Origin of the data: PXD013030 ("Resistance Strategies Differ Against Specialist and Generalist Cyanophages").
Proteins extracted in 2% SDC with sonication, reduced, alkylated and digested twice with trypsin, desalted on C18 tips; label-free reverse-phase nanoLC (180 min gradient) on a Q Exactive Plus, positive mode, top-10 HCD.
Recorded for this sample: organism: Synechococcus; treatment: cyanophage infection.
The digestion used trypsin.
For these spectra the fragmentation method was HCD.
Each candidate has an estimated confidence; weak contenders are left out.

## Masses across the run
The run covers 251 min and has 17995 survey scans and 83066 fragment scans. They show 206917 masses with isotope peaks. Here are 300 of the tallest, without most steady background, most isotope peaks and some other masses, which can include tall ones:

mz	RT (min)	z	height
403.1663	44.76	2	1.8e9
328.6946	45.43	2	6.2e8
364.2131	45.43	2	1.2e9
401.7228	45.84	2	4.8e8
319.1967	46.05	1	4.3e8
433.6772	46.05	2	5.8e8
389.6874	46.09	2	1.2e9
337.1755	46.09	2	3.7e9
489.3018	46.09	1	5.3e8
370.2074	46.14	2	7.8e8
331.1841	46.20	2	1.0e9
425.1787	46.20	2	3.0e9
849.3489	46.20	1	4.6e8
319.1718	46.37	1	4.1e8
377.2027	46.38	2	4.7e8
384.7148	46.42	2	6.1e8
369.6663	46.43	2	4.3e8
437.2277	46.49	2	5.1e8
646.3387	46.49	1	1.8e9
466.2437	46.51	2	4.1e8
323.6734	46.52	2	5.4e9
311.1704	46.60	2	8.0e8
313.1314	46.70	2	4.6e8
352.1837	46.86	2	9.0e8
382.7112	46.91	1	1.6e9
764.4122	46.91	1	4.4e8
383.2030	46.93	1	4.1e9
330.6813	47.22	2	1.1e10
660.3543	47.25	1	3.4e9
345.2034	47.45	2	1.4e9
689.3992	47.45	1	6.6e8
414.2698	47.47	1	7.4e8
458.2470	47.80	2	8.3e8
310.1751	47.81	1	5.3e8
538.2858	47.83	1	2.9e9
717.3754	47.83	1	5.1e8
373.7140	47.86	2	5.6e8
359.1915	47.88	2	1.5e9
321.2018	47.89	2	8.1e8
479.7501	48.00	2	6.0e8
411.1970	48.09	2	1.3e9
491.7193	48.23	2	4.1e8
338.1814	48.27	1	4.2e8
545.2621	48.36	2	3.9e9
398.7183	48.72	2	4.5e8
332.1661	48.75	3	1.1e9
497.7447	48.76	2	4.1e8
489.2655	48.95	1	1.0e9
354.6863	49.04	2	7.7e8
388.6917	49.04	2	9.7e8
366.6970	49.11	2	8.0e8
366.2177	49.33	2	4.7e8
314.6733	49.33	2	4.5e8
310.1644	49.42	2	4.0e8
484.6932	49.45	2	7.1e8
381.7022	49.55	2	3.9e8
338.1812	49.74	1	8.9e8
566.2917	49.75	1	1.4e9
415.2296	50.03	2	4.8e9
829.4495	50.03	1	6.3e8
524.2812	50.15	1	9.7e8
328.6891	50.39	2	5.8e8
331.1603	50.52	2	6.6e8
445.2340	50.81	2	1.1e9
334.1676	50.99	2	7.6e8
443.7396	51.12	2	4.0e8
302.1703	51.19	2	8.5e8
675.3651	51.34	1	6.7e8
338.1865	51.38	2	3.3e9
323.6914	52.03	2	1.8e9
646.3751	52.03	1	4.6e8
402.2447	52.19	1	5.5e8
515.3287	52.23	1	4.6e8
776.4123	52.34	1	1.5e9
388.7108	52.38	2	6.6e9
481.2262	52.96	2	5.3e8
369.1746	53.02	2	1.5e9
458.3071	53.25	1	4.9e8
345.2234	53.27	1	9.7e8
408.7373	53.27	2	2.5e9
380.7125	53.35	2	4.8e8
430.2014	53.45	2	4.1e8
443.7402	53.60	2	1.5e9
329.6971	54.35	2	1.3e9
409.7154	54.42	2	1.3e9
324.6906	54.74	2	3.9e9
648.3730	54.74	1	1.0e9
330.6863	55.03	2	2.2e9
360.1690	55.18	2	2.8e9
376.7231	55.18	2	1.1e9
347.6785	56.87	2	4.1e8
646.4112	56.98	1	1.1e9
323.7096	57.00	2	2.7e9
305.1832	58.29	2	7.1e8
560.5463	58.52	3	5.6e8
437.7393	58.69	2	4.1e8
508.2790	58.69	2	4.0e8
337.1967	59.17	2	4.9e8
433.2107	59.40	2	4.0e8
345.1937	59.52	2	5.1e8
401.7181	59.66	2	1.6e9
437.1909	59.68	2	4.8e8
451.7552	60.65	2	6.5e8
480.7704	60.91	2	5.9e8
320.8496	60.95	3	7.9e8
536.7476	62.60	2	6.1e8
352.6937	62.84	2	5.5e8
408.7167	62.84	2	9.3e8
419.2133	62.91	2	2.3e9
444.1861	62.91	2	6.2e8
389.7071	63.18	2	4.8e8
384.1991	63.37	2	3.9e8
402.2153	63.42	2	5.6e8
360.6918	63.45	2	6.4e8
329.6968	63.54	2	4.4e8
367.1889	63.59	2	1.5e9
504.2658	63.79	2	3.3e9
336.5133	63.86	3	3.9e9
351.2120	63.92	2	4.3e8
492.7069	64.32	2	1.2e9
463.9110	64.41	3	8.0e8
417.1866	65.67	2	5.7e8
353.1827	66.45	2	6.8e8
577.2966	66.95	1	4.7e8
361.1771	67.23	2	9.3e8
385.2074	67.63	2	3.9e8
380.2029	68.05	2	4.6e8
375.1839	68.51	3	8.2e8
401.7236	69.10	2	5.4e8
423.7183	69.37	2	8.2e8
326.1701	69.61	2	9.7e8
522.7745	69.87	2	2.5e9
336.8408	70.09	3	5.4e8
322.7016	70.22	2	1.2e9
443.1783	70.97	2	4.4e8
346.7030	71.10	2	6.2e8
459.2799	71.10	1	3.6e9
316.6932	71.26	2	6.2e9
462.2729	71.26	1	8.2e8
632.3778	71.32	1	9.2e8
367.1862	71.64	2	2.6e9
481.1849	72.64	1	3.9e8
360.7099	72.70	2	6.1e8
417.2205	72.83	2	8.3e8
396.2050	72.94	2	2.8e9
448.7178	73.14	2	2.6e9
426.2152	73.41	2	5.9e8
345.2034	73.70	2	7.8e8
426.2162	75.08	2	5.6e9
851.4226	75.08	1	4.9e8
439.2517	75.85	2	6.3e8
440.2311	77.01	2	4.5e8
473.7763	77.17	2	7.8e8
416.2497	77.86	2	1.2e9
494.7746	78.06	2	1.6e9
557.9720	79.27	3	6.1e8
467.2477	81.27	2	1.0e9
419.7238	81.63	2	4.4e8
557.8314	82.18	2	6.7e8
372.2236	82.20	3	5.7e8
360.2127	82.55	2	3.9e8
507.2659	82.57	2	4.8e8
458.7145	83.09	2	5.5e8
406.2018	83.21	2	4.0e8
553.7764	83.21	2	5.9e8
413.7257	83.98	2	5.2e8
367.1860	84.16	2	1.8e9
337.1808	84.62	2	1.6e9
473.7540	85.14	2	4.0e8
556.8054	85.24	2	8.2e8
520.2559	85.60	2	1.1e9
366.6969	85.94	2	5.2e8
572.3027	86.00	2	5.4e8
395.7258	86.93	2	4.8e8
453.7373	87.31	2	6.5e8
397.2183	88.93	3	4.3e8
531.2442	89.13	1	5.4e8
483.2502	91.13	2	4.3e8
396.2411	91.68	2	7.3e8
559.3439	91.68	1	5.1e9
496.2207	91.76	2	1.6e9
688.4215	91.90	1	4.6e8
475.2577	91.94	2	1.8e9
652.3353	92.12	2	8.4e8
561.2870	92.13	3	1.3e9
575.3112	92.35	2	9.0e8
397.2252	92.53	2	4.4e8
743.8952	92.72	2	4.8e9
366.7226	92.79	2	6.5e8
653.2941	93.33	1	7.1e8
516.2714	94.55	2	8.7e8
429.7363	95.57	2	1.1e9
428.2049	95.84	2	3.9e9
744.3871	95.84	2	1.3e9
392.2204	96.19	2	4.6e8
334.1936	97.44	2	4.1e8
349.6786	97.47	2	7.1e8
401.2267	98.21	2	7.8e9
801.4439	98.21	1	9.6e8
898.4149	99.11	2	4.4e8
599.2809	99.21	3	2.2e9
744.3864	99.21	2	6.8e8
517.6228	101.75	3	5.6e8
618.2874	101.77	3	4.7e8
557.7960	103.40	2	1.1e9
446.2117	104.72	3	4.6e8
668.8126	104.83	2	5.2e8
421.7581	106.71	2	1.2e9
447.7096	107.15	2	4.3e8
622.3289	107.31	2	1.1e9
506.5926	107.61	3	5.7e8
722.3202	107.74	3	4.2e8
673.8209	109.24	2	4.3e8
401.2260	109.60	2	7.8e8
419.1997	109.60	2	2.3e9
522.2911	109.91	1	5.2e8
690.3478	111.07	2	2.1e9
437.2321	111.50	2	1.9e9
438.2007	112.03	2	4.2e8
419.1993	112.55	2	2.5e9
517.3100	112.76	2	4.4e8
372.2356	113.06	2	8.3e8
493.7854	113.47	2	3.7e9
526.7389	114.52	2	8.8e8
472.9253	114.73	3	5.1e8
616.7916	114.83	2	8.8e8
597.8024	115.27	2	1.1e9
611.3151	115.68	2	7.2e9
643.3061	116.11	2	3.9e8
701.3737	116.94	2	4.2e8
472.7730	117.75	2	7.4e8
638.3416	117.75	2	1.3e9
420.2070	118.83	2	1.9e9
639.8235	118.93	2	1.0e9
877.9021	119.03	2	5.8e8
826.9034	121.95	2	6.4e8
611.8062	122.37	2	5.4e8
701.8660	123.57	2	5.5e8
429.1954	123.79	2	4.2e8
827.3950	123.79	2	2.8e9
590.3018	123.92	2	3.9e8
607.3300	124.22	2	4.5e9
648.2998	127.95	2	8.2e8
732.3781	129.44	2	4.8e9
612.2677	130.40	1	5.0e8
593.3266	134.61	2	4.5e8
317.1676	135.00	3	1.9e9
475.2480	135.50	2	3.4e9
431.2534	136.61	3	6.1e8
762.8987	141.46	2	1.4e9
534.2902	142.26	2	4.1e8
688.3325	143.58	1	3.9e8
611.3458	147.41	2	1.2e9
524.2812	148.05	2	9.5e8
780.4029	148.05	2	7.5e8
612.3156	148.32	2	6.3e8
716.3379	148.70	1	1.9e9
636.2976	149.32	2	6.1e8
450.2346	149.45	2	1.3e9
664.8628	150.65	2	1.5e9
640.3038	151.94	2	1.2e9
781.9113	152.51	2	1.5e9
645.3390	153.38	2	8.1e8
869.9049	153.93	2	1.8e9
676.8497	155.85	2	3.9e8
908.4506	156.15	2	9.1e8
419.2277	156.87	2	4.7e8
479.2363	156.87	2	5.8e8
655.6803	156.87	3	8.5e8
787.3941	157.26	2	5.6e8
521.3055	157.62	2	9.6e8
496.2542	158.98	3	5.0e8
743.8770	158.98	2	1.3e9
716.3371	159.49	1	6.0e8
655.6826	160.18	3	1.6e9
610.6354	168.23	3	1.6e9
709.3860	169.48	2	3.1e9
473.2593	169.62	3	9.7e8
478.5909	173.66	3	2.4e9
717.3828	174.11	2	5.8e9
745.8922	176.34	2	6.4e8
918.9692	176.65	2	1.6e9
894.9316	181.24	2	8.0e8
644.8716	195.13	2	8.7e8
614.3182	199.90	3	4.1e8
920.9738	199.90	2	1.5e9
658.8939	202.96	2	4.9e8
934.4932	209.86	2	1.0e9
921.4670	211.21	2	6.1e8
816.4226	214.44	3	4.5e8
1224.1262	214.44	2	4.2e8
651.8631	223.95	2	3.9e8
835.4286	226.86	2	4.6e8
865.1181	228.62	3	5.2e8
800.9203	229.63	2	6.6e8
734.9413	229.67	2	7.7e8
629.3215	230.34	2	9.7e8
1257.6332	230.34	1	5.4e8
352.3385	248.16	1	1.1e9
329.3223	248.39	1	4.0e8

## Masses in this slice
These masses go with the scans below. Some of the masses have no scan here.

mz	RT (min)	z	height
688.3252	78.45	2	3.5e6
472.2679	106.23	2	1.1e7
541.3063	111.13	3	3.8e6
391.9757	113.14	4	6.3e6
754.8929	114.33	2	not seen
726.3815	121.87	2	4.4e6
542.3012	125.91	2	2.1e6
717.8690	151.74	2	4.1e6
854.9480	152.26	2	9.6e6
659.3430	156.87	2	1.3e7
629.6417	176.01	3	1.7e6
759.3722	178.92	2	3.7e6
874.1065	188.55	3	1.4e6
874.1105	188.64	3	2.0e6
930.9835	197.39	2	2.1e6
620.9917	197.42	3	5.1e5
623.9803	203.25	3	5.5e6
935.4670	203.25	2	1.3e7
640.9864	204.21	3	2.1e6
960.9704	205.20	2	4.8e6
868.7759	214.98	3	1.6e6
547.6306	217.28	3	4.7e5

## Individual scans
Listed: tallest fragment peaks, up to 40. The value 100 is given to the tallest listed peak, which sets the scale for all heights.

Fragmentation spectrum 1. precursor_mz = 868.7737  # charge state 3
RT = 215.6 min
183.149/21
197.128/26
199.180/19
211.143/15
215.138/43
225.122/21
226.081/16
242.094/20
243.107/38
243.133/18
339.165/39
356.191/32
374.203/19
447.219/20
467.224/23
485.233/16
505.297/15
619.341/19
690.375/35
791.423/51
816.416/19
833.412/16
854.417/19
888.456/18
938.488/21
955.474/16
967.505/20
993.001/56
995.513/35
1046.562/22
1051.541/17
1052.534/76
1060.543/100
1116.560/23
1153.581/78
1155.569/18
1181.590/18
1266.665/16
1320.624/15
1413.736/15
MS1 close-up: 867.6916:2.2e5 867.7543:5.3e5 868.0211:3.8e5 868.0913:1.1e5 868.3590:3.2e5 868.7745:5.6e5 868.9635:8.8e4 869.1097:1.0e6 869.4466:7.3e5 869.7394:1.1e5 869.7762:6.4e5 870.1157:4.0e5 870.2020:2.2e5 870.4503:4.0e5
Ranking:
#1 ELNQPIIMHDFITGGFTANTGLSK (99%)
What each peak is:
| m/z | ion |
|---|---|
| 183.149 | int. PI-CO |
| 211.143 | int. PI |
| 215.138 | a2 |
| 225.122 | b2-H2O |
| 243.107 | int. NQ |
| 243.133 | b2 |
| 339.165 | b3-H2O |
| 356.191 | int. LNQ |
| 467.224 | b4-H2O |
| 485.233 | b4 |
| 505.297 | y5 |
| 619.341 | y6 |
| 690.375 | y7 |
| 791.423 | y8 |
| 833.412 | y16^2 |
| 938.488 | y9 |
| 955.474 | y18^2 |
| 995.513 | y10 |
| 1051.541 | y20-H2O^2 |
| 1052.534 | y11 |
| 1060.543 | y20^2 |
| 1153.581 | y12 |
| 1181.590 | y22^2 |
| 1266.665 | y13 |
| 1413.736 | y14 |

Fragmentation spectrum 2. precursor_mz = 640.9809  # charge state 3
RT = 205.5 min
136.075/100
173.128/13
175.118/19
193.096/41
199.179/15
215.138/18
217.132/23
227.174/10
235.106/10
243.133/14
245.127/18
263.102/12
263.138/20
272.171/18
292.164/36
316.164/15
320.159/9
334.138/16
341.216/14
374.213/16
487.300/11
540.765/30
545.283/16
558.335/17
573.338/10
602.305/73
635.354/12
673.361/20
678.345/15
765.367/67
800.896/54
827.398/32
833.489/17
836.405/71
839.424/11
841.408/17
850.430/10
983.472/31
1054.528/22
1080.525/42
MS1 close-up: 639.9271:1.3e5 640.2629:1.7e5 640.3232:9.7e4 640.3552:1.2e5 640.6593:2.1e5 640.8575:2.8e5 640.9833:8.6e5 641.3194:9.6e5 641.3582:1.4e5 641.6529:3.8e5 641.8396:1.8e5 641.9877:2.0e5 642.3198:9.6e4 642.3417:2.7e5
Ranking:
#1 VGYSSLAYPFAYGC(+57.02)IPR (99%)
What each peak is:
| m/z | ion |
|---|---|
| 136.075 | Imm-Y |
| 175.118 | y1 |
| 217.132 | int. PF-CO |
| 235.106 | int. AY |
| 245.127 | int. PF |
| 272.171 | y2 |
| 292.164 | a3 |
| 316.164 | int. PFA |
| 320.159 | b3 |
| 540.765 | y9^2 |
| 545.283 | y4 |
| 602.305 | y5 |
| 678.345 | b7 |
| 765.367 | y6 |
| 836.405 | y7 |
| 841.408 | b8 |
| 983.472 | y8 |
| 1080.525 | y9 |

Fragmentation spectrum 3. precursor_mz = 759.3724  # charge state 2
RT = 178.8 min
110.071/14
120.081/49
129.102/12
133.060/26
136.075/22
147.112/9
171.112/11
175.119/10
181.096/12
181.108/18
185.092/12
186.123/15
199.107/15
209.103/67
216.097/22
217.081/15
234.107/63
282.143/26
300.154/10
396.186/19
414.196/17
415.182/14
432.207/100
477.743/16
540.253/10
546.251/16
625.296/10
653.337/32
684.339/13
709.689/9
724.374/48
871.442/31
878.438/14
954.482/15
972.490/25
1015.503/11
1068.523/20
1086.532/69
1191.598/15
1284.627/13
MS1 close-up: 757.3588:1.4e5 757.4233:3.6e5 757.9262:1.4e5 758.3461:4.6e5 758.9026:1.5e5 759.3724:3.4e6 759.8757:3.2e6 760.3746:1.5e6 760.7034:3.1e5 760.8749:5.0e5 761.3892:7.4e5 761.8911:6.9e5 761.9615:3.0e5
Ranking:
#1 HAPSFLAFTNPTTN (99%)
What each peak is:
| m/z | ion |
|---|---|
| 110.071 | Imm-H |
| 120.081 | Imm-F |
| 133.060 | y1 |
| 171.112 | int. PT-CO |
| 181.096 | int. PT-H2O |
| 181.108 | a2 |
| 185.092 | int. PS |
| 199.107 | int. PT |
| 209.103 | b2 |
| 216.097 | y2-H2O |
| 217.081 | y2-NH3 |
| 234.107 | y2 |
| 282.143 | int. PTT-H2O |
| 300.154 | int. PTT |
| 414.196 | y4-H2O |
| 415.182 | y4-NH3 |
| 432.207 | y4 |
| 477.743 | b9-H2O^2 |
| 540.253 | b5 |
| 546.251 | y5 |
| 653.337 | b6 |
| 684.339 | b13-H2O^2 |
| 724.374 | b7 |
| 871.442 | b8 |
| 954.482 | b9-H2O |
| 972.490 | b9 |
| 1068.523 | b10-H2O |
| 1086.532 | b10 |
| 1284.627 | b12 |

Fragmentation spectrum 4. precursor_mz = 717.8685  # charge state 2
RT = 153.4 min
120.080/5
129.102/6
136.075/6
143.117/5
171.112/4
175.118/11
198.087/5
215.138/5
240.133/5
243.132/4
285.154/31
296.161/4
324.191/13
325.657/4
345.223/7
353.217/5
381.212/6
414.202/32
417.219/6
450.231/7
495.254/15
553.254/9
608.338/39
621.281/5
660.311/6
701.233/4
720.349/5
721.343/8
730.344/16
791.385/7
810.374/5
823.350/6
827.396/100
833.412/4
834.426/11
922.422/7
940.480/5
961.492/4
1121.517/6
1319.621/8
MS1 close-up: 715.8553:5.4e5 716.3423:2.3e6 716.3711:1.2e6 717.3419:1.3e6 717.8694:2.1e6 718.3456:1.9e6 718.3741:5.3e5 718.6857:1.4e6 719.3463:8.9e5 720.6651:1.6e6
Ranking:
#1 (-17.03)-QVLGNLPPTDNQR (99%)
What each peak is:
| m/z | ion |
|---|---|
| 143.117 | int. LG-CO |
| 171.112 | int. LG |
| 175.118 | y1 |
| 285.154 | int. LGN |
| 296.161 | int. PPT |
| 324.191 | b3 |
| 353.217 | a4 |
| 381.212 | b4 |
| 414.202 | y7^2 |
| 417.219 | y3 |
| 495.254 | b5 |
| 608.338 | b6 |
| 730.344 | y6 |
| 810.374 | y7-NH3 |
| 827.396 | y7 |
| 940.480 | y8 |

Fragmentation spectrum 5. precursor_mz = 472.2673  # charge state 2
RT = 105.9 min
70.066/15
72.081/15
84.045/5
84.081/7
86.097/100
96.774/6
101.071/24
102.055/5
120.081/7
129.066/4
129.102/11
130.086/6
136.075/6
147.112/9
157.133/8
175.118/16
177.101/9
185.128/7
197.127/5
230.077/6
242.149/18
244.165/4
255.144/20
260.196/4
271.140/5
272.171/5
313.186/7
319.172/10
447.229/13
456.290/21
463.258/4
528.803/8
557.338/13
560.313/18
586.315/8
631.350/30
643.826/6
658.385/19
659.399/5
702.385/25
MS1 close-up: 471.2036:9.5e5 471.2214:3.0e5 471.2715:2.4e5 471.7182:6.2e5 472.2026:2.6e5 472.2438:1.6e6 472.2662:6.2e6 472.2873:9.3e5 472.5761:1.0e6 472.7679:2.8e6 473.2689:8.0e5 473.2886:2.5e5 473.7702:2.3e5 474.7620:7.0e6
Ranking:
#1 GALAALQGSR (99%)
What each peak is:
| m/z | ion |
|---|---|
| 84.045 | Imm-Q-NH3 |
| 86.097 | Imm-L/I |
| 101.071 | a2 |
| 129.066 | b2 |
| 157.133 | int. AL-CO |
| 175.118 | y1 |
| 185.128 | int. AL |
| 242.149 | b3 |
| 313.186 | b4 |
| 319.172 | y3 |
| 447.229 | y4 |
| 463.258 | parent-H2O^2 |
| 560.313 | y5 |
| 631.350 | y6 |
| 702.385 | y7 |

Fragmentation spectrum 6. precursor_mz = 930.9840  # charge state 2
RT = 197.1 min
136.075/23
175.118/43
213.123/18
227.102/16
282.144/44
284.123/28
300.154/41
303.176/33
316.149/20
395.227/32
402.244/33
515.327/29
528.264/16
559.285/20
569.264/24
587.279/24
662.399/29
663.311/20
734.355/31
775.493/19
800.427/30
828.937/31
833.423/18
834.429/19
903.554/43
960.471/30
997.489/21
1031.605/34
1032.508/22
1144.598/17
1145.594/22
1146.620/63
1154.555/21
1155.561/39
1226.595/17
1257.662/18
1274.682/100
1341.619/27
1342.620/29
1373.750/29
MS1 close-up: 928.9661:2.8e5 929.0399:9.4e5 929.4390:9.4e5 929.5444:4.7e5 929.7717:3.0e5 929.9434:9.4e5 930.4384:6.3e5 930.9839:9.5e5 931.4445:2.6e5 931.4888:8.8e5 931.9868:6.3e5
Ranking:
#1 GFGPEVQDQGALFLVQR (99%)
What each peak is:
| m/z | ion |
|---|---|
| 175.118 | y1 |
| 227.102 | int. PE |
| 284.123 | int. GPE |
| 303.176 | y2 |
| 402.244 | y3 |
| 515.327 | y4 |
| 559.285 | a6 |
| 569.264 | b6-H2O |
| 587.279 | b6 |
| 662.399 | y5 |
| 800.427 | y14^2 |
| 828.937 | y15^2 |
| 1031.605 | y9 |
| 1146.620 | y10 |
| 1257.662 | y11-NH3 |
| 1274.682 | y11 |
| 1373.750 | y12 |

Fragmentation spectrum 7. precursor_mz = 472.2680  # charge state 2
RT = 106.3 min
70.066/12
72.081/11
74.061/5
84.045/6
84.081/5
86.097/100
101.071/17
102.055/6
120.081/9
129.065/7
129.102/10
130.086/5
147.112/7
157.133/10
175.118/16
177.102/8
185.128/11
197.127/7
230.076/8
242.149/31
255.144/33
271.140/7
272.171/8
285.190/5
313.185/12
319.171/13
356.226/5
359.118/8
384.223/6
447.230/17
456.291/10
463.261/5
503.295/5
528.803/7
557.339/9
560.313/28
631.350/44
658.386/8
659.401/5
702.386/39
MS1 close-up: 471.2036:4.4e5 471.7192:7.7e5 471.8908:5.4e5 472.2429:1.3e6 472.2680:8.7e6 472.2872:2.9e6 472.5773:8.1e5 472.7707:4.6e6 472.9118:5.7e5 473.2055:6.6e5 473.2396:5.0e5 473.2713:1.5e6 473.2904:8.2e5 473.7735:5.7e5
The same precursor as scan 5 and at about the same time. The peaks in common include scan 5's b3, b4, y1, y3, y4, y5, y6 and y7.
Ranking:
#1 GALAALQGSR (99%)
What each peak is:
| m/z | ion |
|---|---|
| 84.045 | Imm-Q-NH3 |
| 86.097 | Imm-L/I |
| 101.071 | a2 |
| 129.065 | b2 |
| 157.133 | int. AL-CO |
| 175.118 | y1 |
| 185.128 | int. AL |
| 242.149 | b3 |
| 285.190 | a4 |
| 313.185 | b4 |
| 319.171 | y3 |
| 356.226 | a5 |
| 384.223 | b5 |
| 447.230 | y4 |
| 463.261 | parent-H2O^2 |
| 560.313 | y5 |
| 631.350 | y6 |
| 702.386 | y7 |

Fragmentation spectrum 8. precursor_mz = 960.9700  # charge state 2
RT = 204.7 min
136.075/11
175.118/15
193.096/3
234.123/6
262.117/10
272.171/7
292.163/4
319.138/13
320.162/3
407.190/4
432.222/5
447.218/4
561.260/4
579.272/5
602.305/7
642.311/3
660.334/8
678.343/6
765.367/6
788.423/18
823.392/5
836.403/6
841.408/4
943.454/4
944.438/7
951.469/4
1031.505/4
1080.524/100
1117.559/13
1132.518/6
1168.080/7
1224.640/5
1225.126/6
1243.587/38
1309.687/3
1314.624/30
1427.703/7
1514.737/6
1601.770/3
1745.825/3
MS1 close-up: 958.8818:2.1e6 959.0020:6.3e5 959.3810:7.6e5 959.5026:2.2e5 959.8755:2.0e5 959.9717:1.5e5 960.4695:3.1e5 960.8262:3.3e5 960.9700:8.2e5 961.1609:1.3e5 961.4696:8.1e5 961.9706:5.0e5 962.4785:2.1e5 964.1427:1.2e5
The same neutral mass as scan 2, in a different charge state. Recurring here: scan 2's b7, b8, y1, y2, y5, y6, y7 and y9.
Ranking:
#1 VGYSSLAYPFAYGC(+57.02)IPR (99%)
What each peak is:
| m/z | ion |
|---|---|
| 136.075 | Imm-Y |
| 175.118 | y1 |
| 272.171 | y2 |
| 292.163 | a3 |
| 320.162 | b3 |
| 407.190 | b4 |
| 602.305 | y5 |
| 660.334 | b7-H2O |
| 678.343 | b7 |
| 765.367 | y6 |
| 823.392 | b8-H2O |
| 836.403 | y7 |
| 841.408 | b8 |
| 1080.524 | y9 |
| 1243.587 | y10 |
| 1314.624 | y11 |
| 1427.703 | y12 |
| 1514.737 | y13 |
| 1601.770 | y14 |

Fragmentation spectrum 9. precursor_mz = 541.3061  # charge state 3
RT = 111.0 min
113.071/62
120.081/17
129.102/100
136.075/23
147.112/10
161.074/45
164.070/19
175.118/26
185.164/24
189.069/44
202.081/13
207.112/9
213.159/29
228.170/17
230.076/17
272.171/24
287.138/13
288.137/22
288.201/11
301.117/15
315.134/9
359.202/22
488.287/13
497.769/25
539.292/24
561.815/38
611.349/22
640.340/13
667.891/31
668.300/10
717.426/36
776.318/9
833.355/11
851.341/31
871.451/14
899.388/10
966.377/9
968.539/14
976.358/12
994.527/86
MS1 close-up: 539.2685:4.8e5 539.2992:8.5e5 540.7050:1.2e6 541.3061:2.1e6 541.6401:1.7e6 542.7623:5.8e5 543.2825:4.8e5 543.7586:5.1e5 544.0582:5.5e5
Ranking:
#1 GMVLVKPGSITPH(+57.02)TK (70%)
What each peak is:
| m/z | ion |
|---|---|
| 129.102 | y1-H2O |
| 147.112 | y1 |
| 161.074 | a2 |
| 185.164 | int. VL-CO |
| 189.069 | b2 |
| 213.159 | int. VL |
| 228.170 | int. VK |
| 288.137 | b3 |
| 497.769 | y9^2 |
| 539.292 | y4 |
| 561.815 | y10^2 |
| 611.349 | y11^2 |
| 640.340 | y5 |
| 667.891 | y12^2 |
| 717.426 | y13^2 |
| 994.527 | y9 |

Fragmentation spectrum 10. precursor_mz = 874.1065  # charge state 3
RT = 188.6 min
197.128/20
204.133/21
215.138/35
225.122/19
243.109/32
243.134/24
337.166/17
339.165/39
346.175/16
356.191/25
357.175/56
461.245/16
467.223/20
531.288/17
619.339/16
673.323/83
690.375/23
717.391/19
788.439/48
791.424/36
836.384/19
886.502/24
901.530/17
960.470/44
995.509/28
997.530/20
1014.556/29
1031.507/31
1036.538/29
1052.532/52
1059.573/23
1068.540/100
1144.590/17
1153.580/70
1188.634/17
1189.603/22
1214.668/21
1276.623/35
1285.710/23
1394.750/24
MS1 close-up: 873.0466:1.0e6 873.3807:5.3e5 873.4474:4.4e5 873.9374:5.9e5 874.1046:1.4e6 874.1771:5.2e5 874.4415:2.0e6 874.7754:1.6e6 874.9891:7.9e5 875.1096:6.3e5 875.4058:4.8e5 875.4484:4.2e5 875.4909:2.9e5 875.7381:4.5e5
Against scan 1, this peptide measures about 16.00 Da heavier. The peaks in common include scan 1's b2, y6, y7, y8, y10, y11 and y12. Shifted by that mass, divided by the ion's charge: scan 1's y20^2 to 1068.540, y22^2 to 1189.603.
Ranking:
#1 ELNQPIIM(+15.99)HDFITGGFTANTGLSK (90%)
What each peak is:
| m/z | ion |
|---|---|
| 215.138 | a2 |
| 225.122 | b2-H2O |
| 243.109 | int. NQ |
| 243.134 | b2 |
| 339.165 | b3-H2O |
| 356.191 | int. LNQ |
| 357.175 | b3 |
| 467.223 | b4-H2O |
| 619.339 | y6 |
| 690.375 | y7 |
| 791.424 | y8 |
| 995.509 | y10 |
| 1036.538 | y20-CH4SO^2 |
| 1052.532 | y11 |
| 1068.540 | y20^2 |
| 1153.580 | y12 |
| 1189.603 | y22^2 |

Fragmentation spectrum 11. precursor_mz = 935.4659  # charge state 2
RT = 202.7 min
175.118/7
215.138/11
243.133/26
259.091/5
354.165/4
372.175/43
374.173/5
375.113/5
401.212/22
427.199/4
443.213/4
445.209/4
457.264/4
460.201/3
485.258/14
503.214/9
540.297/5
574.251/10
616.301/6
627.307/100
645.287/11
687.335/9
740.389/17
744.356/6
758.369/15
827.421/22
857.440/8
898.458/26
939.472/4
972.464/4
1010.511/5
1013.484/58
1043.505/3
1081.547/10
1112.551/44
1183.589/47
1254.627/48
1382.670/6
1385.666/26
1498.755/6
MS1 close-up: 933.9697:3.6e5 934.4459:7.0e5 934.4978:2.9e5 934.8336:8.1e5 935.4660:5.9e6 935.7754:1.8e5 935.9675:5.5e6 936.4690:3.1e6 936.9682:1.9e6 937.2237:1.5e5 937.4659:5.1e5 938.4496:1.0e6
Ranking:
#1 IEELMAAVDASIPEPER (99%)
What each peak is:
| m/z | ion |
|---|---|
| 175.118 | y1 |
| 215.138 | a2 |
| 243.133 | b2 |
| 259.091 | int. EE |
| 354.165 | b3-H2O |
| 372.175 | b3 |
| 374.173 | int. ELM |
| 401.212 | y3 |
| 445.209 | int. ELMA |
| 457.264 | a4 |
| 485.258 | b4 |
| 503.214 | int. EELM |
| 616.301 | b5 |
| 627.307 | y5 |
| 687.335 | b6 |
| 740.389 | y6 |
| 758.369 | b7 |
| 827.421 | y7 |
| 857.440 | b8 |
| 898.458 | y8 |
| 972.464 | b9 |
| 1013.484 | y9 |
| 1043.505 | b10 |
| 1112.551 | y10 |
| 1183.589 | y11 |
| 1254.627 | y12 |
| 1385.666 | y13 |
| 1498.755 | y14 |

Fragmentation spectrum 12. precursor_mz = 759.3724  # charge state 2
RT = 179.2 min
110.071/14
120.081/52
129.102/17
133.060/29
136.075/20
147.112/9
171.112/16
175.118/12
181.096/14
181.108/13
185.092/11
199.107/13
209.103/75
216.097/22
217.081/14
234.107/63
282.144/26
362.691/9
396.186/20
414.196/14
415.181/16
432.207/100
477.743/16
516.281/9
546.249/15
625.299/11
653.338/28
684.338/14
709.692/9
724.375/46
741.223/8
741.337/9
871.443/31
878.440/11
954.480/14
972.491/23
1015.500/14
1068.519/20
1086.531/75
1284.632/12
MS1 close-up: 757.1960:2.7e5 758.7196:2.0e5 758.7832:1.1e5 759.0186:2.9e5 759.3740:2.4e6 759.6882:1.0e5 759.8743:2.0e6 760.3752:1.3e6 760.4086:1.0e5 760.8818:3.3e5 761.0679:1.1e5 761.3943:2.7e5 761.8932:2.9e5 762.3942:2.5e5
Same precursor as scan 3 and at about the same time. Shared peaks include scan 3's b8, b9, b10, b12, y1, y2, y4 and y5.
Ranking:
#1 HAPSFLAFTNPTTN (99%)
What each peak is:
| m/z | ion |
|---|---|
| 110.071 | Imm-H |
| 120.081 | Imm-F |
| 133.060 | y1 |
| 171.112 | int. PT-CO |
| 181.096 | int. PT-H2O |
| 181.108 | a2 |
| 185.092 | int. PS |
| 199.107 | int. PT |
| 209.103 | b2 |
| 216.097 | y2-H2O |
| 217.081 | y2-NH3 |
| 234.107 | y2 |
| 362.691 | b7^2 |
| 414.196 | y4-H2O |
| 415.181 | y4-NH3 |
| 432.207 | y4 |
| 477.743 | b9-H2O^2 |
| 516.281 | int. PSFLA |
| 546.249 | y5 |
| 653.338 | b6 |
| 684.338 | b13-H2O^2 |
| 724.375 | b7 |
| 871.443 | b8 |
| 954.480 | b9-H2O |
| 972.491 | b9 |
| 1068.519 | b10-H2O |
| 1086.531 | b10 |
| 1284.632 | b12 |

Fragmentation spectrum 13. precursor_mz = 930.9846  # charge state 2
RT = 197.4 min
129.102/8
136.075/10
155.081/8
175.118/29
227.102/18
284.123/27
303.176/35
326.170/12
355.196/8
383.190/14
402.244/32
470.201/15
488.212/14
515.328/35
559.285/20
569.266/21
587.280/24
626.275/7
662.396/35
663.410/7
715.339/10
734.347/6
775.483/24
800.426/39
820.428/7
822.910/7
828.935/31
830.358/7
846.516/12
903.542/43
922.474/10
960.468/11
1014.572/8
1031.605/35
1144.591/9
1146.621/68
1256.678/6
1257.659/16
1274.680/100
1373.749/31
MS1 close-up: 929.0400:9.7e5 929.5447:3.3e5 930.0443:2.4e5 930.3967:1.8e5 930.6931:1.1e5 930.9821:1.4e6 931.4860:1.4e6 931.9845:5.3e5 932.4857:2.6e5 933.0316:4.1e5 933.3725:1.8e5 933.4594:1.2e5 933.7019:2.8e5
Same precursor as scan 6 and at about the same time. Shared peaks include scan 6's y4, y5, y9, y10, y11, y12, y14^2 and y15^2.
Ranking:
#1 GFGPEVQDQGALFLVQR (99%)
What each peak is:
| m/z | ion |
|---|---|
| 155.081 | int. GP |
| 175.118 | y1 |
| 227.102 | int. PE |
| 284.123 | int. GPE |
| 303.176 | y2 |
| 326.170 | int. PEV |
| 383.190 | int. GPEV |
| 402.244 | y3 |
| 470.201 | b5-H2O |
| 488.212 | b5 |
| 515.328 | y4 |
| 559.285 | a6 |
| 569.266 | b6-H2O |
| 587.280 | b6 |
| 662.396 | y5 |
| 715.339 | b7 |
| 775.483 | y6 |
| 800.426 | y14^2 |
| 820.428 | y15-NH3^2 |
| 828.935 | y15^2 |
| 830.358 | b8 |
| 846.516 | y7 |
| 903.542 | y8 |
| 922.474 | parent-NH3^2 |
| 1014.572 | y9-NH3 |
| 1031.605 | y9 |
| 1146.621 | y10 |
| 1256.678 | y11-H2O |
| 1257.659 | y11-NH3 |
| 1274.680 | y11 |
| 1373.749 | y12 |

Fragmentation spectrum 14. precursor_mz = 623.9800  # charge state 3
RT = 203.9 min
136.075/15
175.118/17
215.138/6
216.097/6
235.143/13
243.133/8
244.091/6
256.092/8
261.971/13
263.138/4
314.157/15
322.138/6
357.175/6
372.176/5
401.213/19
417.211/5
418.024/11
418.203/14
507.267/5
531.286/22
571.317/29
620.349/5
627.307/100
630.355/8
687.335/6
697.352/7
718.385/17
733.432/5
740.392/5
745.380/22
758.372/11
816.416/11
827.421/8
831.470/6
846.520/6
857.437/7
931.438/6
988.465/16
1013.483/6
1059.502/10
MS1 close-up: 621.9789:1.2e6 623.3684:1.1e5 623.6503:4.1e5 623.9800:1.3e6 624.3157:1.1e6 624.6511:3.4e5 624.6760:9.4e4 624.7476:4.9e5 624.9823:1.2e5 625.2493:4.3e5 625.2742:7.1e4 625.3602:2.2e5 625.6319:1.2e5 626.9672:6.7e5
Same neutral mass as scan 11, in a different charge state. Shared peaks include scan 11's b7, b8, y1, y3, y5, y6, y7 and y9.
Ranking:
#1 IEELMAAVDASIPEPER (99%)
What each peak is:
| m/z | ion |
|---|---|
| 175.118 | y1 |
| 215.138 | a2 |
| 243.133 | b2 |
| 314.157 | y5^2 |
| 357.175 | int. AAVD |
| 372.176 | b3 |
| 401.213 | y3 |
| 627.307 | y5 |
| 687.335 | b6 |
| 740.392 | y6 |
| 758.372 | b7 |
| 827.421 | y7 |
| 857.437 | b8 |
| 1013.483 | y9 |

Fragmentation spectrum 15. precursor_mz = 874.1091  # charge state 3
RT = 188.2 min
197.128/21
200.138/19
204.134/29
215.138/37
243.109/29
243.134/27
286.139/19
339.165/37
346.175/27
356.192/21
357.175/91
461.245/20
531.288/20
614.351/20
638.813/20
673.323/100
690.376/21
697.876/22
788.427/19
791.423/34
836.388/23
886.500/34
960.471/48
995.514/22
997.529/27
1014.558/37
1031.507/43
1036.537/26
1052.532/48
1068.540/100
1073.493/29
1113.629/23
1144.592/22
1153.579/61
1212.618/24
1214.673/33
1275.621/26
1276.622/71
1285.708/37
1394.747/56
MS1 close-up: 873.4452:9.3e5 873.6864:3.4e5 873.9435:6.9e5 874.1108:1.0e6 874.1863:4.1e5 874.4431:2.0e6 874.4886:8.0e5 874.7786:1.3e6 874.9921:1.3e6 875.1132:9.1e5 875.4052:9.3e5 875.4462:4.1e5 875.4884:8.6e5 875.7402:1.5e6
The same precursor as scan 10 and at about the same time. Shared peaks include scan 10's b2, b3, y7, y8, y10, y11, y12 and y20^2.
Ranking:
#1 ELNQPIIM(+15.99)HDFITGGFTANTGLSK (90%)
What each peak is:
| m/z | ion |
|---|---|
| 215.138 | a2 |
| 243.134 | b2 |
| 339.165 | b3-H2O |
| 356.192 | int. LNQ |
| 357.175 | b3 |
| 690.376 | y7 |
| 791.423 | y8 |
| 995.514 | y10 |
| 1036.537 | y20-CH4SO^2 |
| 1052.532 | y11 |
| 1068.540 | y20^2 |
| 1153.579 | y12 |

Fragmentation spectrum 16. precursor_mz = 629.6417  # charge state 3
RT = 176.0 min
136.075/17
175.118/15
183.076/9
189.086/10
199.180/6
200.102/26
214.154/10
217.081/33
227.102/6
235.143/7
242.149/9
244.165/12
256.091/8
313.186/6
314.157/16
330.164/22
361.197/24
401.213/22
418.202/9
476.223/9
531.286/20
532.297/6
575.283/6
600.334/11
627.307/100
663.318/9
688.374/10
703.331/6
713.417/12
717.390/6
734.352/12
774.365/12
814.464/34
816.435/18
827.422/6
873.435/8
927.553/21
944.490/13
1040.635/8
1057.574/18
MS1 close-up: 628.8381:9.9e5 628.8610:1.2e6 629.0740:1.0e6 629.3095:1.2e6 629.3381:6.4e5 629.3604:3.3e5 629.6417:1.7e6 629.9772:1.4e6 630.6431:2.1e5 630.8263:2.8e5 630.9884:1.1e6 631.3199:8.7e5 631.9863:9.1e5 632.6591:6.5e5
Ranking:
#1 IEELM(+15.99)AAVDASIPEPER via the M+1 peak (90%)
What each peak is:
| m/z | ion |
|---|---|
| 175.118 | y1 |
| 242.149 | int. AAV |
| 314.157 | y5^2 |
| 401.213 | y3 |
| 627.307 | y5 |
| 703.331 | b6 |
| 774.365 | b7 |
| 827.422 | y7 |
| 873.435 | b8 |

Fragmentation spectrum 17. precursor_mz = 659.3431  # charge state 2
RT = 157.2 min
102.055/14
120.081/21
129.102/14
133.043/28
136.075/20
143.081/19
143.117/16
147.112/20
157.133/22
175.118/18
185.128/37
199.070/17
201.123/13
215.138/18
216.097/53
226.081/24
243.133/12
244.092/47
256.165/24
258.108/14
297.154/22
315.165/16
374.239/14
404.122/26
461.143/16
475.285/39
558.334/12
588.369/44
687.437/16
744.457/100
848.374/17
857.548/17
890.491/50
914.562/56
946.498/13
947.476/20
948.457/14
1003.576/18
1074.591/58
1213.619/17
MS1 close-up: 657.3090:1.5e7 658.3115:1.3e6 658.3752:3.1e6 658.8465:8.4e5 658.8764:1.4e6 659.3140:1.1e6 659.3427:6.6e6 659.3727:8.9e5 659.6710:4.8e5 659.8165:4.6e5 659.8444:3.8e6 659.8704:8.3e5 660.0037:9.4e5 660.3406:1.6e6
Ranking:
#1 NEC(+57.02)GLGVITNLK (99%)
What each peak is:
| m/z | ion |
|---|---|
| 102.055 | Imm-E |
| 129.102 | y1-H2O |
| 133.043 | Imm-C(cam) |
| 147.112 | y1 |
| 215.138 | int. IT |
| 216.097 | a2 |
| 226.081 | b2-H2O |
| 244.092 | b2 |
| 374.239 | y3 |
| 404.122 | b3 |
| 461.143 | b4 |
| 475.285 | y4 |
| 588.369 | y5 |
| 687.437 | y6 |
| 744.457 | y7 |
| 857.548 | y8 |
| 914.562 | y9 |
| 1074.591 | y10 |

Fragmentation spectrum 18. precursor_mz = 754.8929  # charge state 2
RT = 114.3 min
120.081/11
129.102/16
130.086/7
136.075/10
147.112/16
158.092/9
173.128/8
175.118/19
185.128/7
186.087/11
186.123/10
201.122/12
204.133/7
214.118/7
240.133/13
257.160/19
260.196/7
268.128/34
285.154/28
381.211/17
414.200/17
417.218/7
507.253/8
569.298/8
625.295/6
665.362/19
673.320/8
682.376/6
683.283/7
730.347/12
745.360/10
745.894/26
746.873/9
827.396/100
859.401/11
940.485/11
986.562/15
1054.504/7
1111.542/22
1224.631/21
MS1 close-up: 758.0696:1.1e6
Relative to scan 4, this peptide measures about 74.05 Da heavier. The peaks in common include scan 4's y1, y3, y6, y7, y7^2 and y8. Shifted by that mass: that scan's b5 to 569.298, b6 to 682.376.
Ranking:
#1 (+57.02)-QVLGNLPPTDNQR (85%)
What each peak is:
| m/z | ion |
|---|---|
| 158.092 | a1 |
| 175.118 | y1 |
| 186.087 | b1 |
| 257.160 | a2 |
| 268.128 | b2-NH3 |
| 285.154 | b2 |
| 381.211 | b3-NH3 |
| 414.200 | y7^2 |
| 417.218 | y3 |
| 569.298 | b5 |
| 665.362 | b6-NH3 |
| 682.376 | b6 |
| 730.347 | y6 |
| 745.894 | parent-H2O^2 |
| 827.396 | y7 |
| 940.485 | y8 |
| 1054.504 | y9 |
| 1111.542 | y10 |
| 1224.631 | y11 |

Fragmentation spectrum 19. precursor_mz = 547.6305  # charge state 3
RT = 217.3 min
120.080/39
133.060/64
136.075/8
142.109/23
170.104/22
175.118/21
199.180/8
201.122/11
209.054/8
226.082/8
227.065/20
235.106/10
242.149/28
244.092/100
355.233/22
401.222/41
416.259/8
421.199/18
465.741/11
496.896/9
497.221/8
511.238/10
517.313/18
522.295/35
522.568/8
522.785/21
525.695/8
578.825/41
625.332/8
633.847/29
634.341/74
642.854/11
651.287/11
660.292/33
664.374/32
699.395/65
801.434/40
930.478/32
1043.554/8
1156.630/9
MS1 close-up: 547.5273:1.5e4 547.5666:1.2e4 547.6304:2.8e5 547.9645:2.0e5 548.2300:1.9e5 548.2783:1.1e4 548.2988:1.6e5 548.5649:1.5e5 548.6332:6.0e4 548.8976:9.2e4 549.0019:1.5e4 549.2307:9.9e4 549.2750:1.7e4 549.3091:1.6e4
Ranking:
#1 DQLQLLEHFTAAVR (99%)
What each peak is:
| m/z | ion |
|---|---|
| 120.080 | Imm-F |
| 175.118 | y1 |
| 226.082 | b2-H2O |
| 227.065 | b2-NH3 |
| 242.149 | int. QL |
| 244.092 | b2 |
| 355.233 | int. LQL |
| 401.222 | y7^2 |
| 416.259 | y4 |
| 465.741 | y8^2 |
| 517.313 | y5 |
| 578.825 | y10^2 |
| 633.847 | y11-H2O^2 |
| 634.341 | y11-NH3^2 |
| 642.854 | y11^2 |
| 664.374 | y6 |
| 699.395 | y12^2 |
| 801.434 | y7 |
| 930.478 | y8 |
| 1043.554 | y9 |
| 1156.630 | y10 |

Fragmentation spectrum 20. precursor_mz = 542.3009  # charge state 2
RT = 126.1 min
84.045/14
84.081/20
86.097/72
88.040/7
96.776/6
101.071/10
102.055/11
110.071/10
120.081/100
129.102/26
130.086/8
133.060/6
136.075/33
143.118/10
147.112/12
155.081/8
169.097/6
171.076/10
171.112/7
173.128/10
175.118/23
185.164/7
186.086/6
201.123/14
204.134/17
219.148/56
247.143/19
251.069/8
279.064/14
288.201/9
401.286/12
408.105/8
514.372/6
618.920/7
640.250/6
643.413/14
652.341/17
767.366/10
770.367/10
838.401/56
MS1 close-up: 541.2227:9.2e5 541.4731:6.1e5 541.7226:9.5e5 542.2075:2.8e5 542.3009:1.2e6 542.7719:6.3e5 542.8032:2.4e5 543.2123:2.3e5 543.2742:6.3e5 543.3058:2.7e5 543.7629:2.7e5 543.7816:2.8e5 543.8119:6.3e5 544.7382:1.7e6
Ranking: none found

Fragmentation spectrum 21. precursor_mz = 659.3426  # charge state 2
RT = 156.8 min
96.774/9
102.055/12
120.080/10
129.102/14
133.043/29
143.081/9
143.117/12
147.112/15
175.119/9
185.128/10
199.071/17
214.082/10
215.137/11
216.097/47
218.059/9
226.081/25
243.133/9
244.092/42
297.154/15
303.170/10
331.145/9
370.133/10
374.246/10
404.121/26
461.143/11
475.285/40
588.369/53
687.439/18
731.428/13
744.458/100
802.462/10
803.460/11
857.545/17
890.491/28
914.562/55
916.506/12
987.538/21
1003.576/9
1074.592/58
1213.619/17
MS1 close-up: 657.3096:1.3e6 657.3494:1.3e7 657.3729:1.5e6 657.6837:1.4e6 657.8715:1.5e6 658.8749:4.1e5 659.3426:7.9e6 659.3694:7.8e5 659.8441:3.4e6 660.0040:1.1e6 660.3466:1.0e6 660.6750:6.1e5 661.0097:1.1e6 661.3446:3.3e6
The same precursor as scan 17 and at about the same time. Shared peaks include scan 17's y1, y4, y5, y6, y7, y8, y9 and y10.
Ranking:
#1 NEC(+57.02)GLGVITNLK (99%)
What each peak is:
| m/z | ion |
|---|---|
| 102.055 | Imm-E |
| 129.102 | y1-H2O |
| 133.043 | Imm-C(cam) |
| 147.112 | y1 |
| 215.137 | int. IT |
| 216.097 | a2 |
| 218.059 | int. C(+57.02)G |
| 226.081 | b2-H2O |
| 244.092 | b2 |
| 404.121 | b3 |
| 461.143 | b4 |
| 475.285 | y4 |
| 588.369 | y5 |
| 687.439 | y6 |
| 744.458 | y7 |
| 857.545 | y8 |
| 914.562 | y9 |
| 1074.592 | y10 |

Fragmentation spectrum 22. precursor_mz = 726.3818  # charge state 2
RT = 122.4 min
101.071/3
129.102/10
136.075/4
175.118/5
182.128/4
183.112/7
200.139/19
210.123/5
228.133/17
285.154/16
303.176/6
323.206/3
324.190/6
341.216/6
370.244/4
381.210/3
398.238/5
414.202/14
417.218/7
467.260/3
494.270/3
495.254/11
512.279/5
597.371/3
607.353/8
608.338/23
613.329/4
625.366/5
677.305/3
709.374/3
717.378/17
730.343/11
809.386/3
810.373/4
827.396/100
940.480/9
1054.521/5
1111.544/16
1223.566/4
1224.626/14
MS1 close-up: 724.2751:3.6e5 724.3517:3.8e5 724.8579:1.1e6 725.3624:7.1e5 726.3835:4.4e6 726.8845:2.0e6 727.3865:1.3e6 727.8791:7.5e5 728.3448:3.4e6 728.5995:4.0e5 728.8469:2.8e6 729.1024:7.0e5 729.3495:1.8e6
Compared with scan 18, this peptide measures about 57.02 Da lighter. Shared peaks include that scan's y3, y6, y7, y7^2, y8, y9, y10 and y11. Shifted by that mass: that scan's b2 to 228.133, b5 to 512.279, b6 to 625.366.
Ranking:
#1 QVLGNLPPTDNQR (99%)
What each peak is:
| m/z | ion |
|---|---|
| 101.071 | a1 |
| 175.118 | y1 |
| 200.139 | a2 |
| 210.123 | b2-H2O |
| 228.133 | b2 |
| 285.154 | int. LGN |
| 303.176 | y2 |
| 323.206 | b3-H2O |
| 324.190 | b3-NH3 |
| 341.216 | b3 |
| 370.244 | a4 |
| 381.210 | b4-NH3 |
| 398.238 | b4 |
| 414.202 | y7^2 |
| 417.218 | y3 |
| 494.270 | b5-H2O |
| 495.254 | b5-NH3 |
| 512.279 | b5 |
| 597.371 | a6 |
| 607.353 | b6-H2O |
| 608.338 | b6-NH3 |
| 625.366 | b6 |
| 717.378 | parent-H2O^2 |
| 730.343 | y6 |
| 809.386 | y7-H2O |
| 810.373 | y7-NH3 |
| 827.396 | y7 |
| 940.480 | y8 |
| 1054.521 | y9 |
| 1111.544 | y10 |
| 1224.626 | y11 |

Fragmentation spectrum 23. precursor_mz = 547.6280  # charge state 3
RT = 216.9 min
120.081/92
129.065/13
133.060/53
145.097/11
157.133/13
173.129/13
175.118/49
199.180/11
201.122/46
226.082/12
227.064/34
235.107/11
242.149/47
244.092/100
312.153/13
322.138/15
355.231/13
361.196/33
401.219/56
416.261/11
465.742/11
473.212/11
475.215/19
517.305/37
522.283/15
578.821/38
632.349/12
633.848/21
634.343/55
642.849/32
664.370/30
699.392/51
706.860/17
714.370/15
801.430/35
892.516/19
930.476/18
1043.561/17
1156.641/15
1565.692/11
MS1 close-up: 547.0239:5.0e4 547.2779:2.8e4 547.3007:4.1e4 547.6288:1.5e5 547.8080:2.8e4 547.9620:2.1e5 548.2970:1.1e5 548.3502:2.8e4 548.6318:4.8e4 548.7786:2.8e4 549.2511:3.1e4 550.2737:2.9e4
The same precursor as scan 19 and at about the same time. The peaks in common include scan 19's y7^2, y8, y8^2, y9, y10, y10^2, y11^2 and y12^2.
Ranking:
#1 DQLQLLEHFTAAVR (99%)
What each peak is:
| m/z | ion |
|---|---|
| 120.081 | Imm-F |
| 175.118 | y1 |
| 226.082 | b2-H2O |
| 227.064 | b2-NH3 |
| 242.149 | int. QL |
| 244.092 | b2 |
| 355.231 | int. LQL |
| 401.219 | y7^2 |
| 416.261 | y4 |
| 465.742 | y8^2 |
| 517.305 | y5 |
| 522.283 | y9^2 |
| 578.821 | y10^2 |
| 633.848 | y11-H2O^2 |
| 634.343 | y11-NH3^2 |
| 642.849 | y11^2 |
| 664.370 | y6 |
| 699.392 | y12^2 |
| 801.430 | y7 |
| 930.476 | y8 |
| 1043.561 | y9 |
| 1156.641 | y10 |

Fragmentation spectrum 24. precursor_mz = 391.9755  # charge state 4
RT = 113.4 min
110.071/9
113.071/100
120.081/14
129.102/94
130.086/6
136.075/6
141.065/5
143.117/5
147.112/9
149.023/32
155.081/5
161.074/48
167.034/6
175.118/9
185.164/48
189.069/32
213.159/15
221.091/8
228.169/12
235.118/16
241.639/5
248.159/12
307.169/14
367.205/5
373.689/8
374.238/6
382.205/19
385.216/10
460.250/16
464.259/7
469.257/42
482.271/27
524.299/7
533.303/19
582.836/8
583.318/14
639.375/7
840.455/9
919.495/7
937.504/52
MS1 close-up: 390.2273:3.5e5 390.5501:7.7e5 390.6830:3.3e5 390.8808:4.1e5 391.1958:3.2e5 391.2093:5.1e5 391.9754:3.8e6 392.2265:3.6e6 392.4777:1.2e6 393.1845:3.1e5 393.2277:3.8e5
Ranking:
#1 GMVLVKPGSITPHTK (99%)
What each peak is:
| m/z | ion |
|---|---|
| 110.071 | Imm-H |
| 129.102 | y1-H2O |
| 130.086 | y1-NH3 |
| 147.112 | y1 |
| 155.081 | int. PG |
| 161.074 | a2 |
| 185.164 | int. VL-CO |
| 189.069 | b2 |
| 213.159 | int. VL |
| 228.169 | int. VK |
| 235.118 | int. PH |
| 241.639 | y4^2 |
| 248.159 | y2 |
| 367.205 | y3-H2O |
| 385.216 | y3 |
| 460.250 | y9-H2O^2 |
| 464.259 | y4-H2O |
| 469.257 | y9^2 |
| 482.271 | y4 |
| 524.299 | y10-H2O^2 |
| 533.303 | y10^2 |
| 582.836 | y11^2 |
| 583.318 | y5 |
| 639.375 | y12^2 |
| 840.455 | y8 |
| 919.495 | y9-H2O |
| 937.504 | y9 |

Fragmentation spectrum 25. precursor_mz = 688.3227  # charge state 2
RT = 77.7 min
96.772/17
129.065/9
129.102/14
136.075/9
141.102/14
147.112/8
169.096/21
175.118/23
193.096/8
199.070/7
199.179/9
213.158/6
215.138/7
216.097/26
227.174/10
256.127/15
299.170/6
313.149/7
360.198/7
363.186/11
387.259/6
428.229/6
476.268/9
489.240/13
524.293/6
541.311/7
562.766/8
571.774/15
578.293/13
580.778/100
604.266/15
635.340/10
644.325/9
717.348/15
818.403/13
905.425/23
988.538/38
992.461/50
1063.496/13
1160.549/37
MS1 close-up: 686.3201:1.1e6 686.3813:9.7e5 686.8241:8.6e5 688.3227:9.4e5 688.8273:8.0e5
Ranking:
#1 TNPASSTLDEGQR (99%)
What each peak is:
| m/z | ion |
|---|---|
| 141.102 | int. PA-CO |
| 169.096 | int. PA |
| 175.118 | y1 |
| 199.070 | b2-NH3 |
| 215.138 | int. TL |
| 216.097 | b2 |
| 256.127 | int. PAS |
| 313.149 | b3 |
| 360.198 | y3 |
| 489.240 | y4 |
| 571.774 | y11-H2O^2 |
| 580.778 | y11^2 |
| 604.266 | y5 |
| 717.348 | y6 |
| 818.403 | y7 |
| 905.425 | y8 |
| 992.461 | y9 |
| 1063.496 | y10 |
| 1160.549 | y11 |

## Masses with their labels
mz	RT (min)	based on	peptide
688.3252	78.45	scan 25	TNPASSTLDEGQR
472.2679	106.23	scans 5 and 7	GALAALQGSR
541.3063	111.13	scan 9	GMVLVKPGSITPH(+57.02)TK (uncertain)
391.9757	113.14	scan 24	GMVLVKPGSITPHTK
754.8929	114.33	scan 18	(+57.02)-QVLGNLPPTDNQR
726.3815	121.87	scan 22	QVLGNLPPTDNQR
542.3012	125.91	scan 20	no label
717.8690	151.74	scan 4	(-17.03)-QVLGNLPPTDNQR
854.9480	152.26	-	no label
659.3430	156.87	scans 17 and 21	NEC(+57.02)GLGVITNLK
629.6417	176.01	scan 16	IEELM(+15.99)AAVDASIPEPER via the M+1 peak
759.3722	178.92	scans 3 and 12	HAPSFLAFTNPTTN
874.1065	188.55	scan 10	ELNQPIIM(+15.99)HDFITGGFTANTGLSK
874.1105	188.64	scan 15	ELNQPIIM(+15.99)HDFITGGFTANTGLSK
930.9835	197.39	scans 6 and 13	GFGPEVQDQGALFLVQR
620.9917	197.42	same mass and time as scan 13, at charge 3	GFGPEVQDQGALFLVQR
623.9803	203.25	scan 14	IEELMAAVDASIPEPER
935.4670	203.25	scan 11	IEELMAAVDASIPEPER
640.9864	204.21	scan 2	VGYSSLAYPFAYGC(+57.02)IPR
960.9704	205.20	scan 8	VGYSSLAYPFAYGC(+57.02)IPR
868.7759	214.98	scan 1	ELNQPIIMHDFITGGFTANTGLSK
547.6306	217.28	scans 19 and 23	DQLQLLEHFTAAVR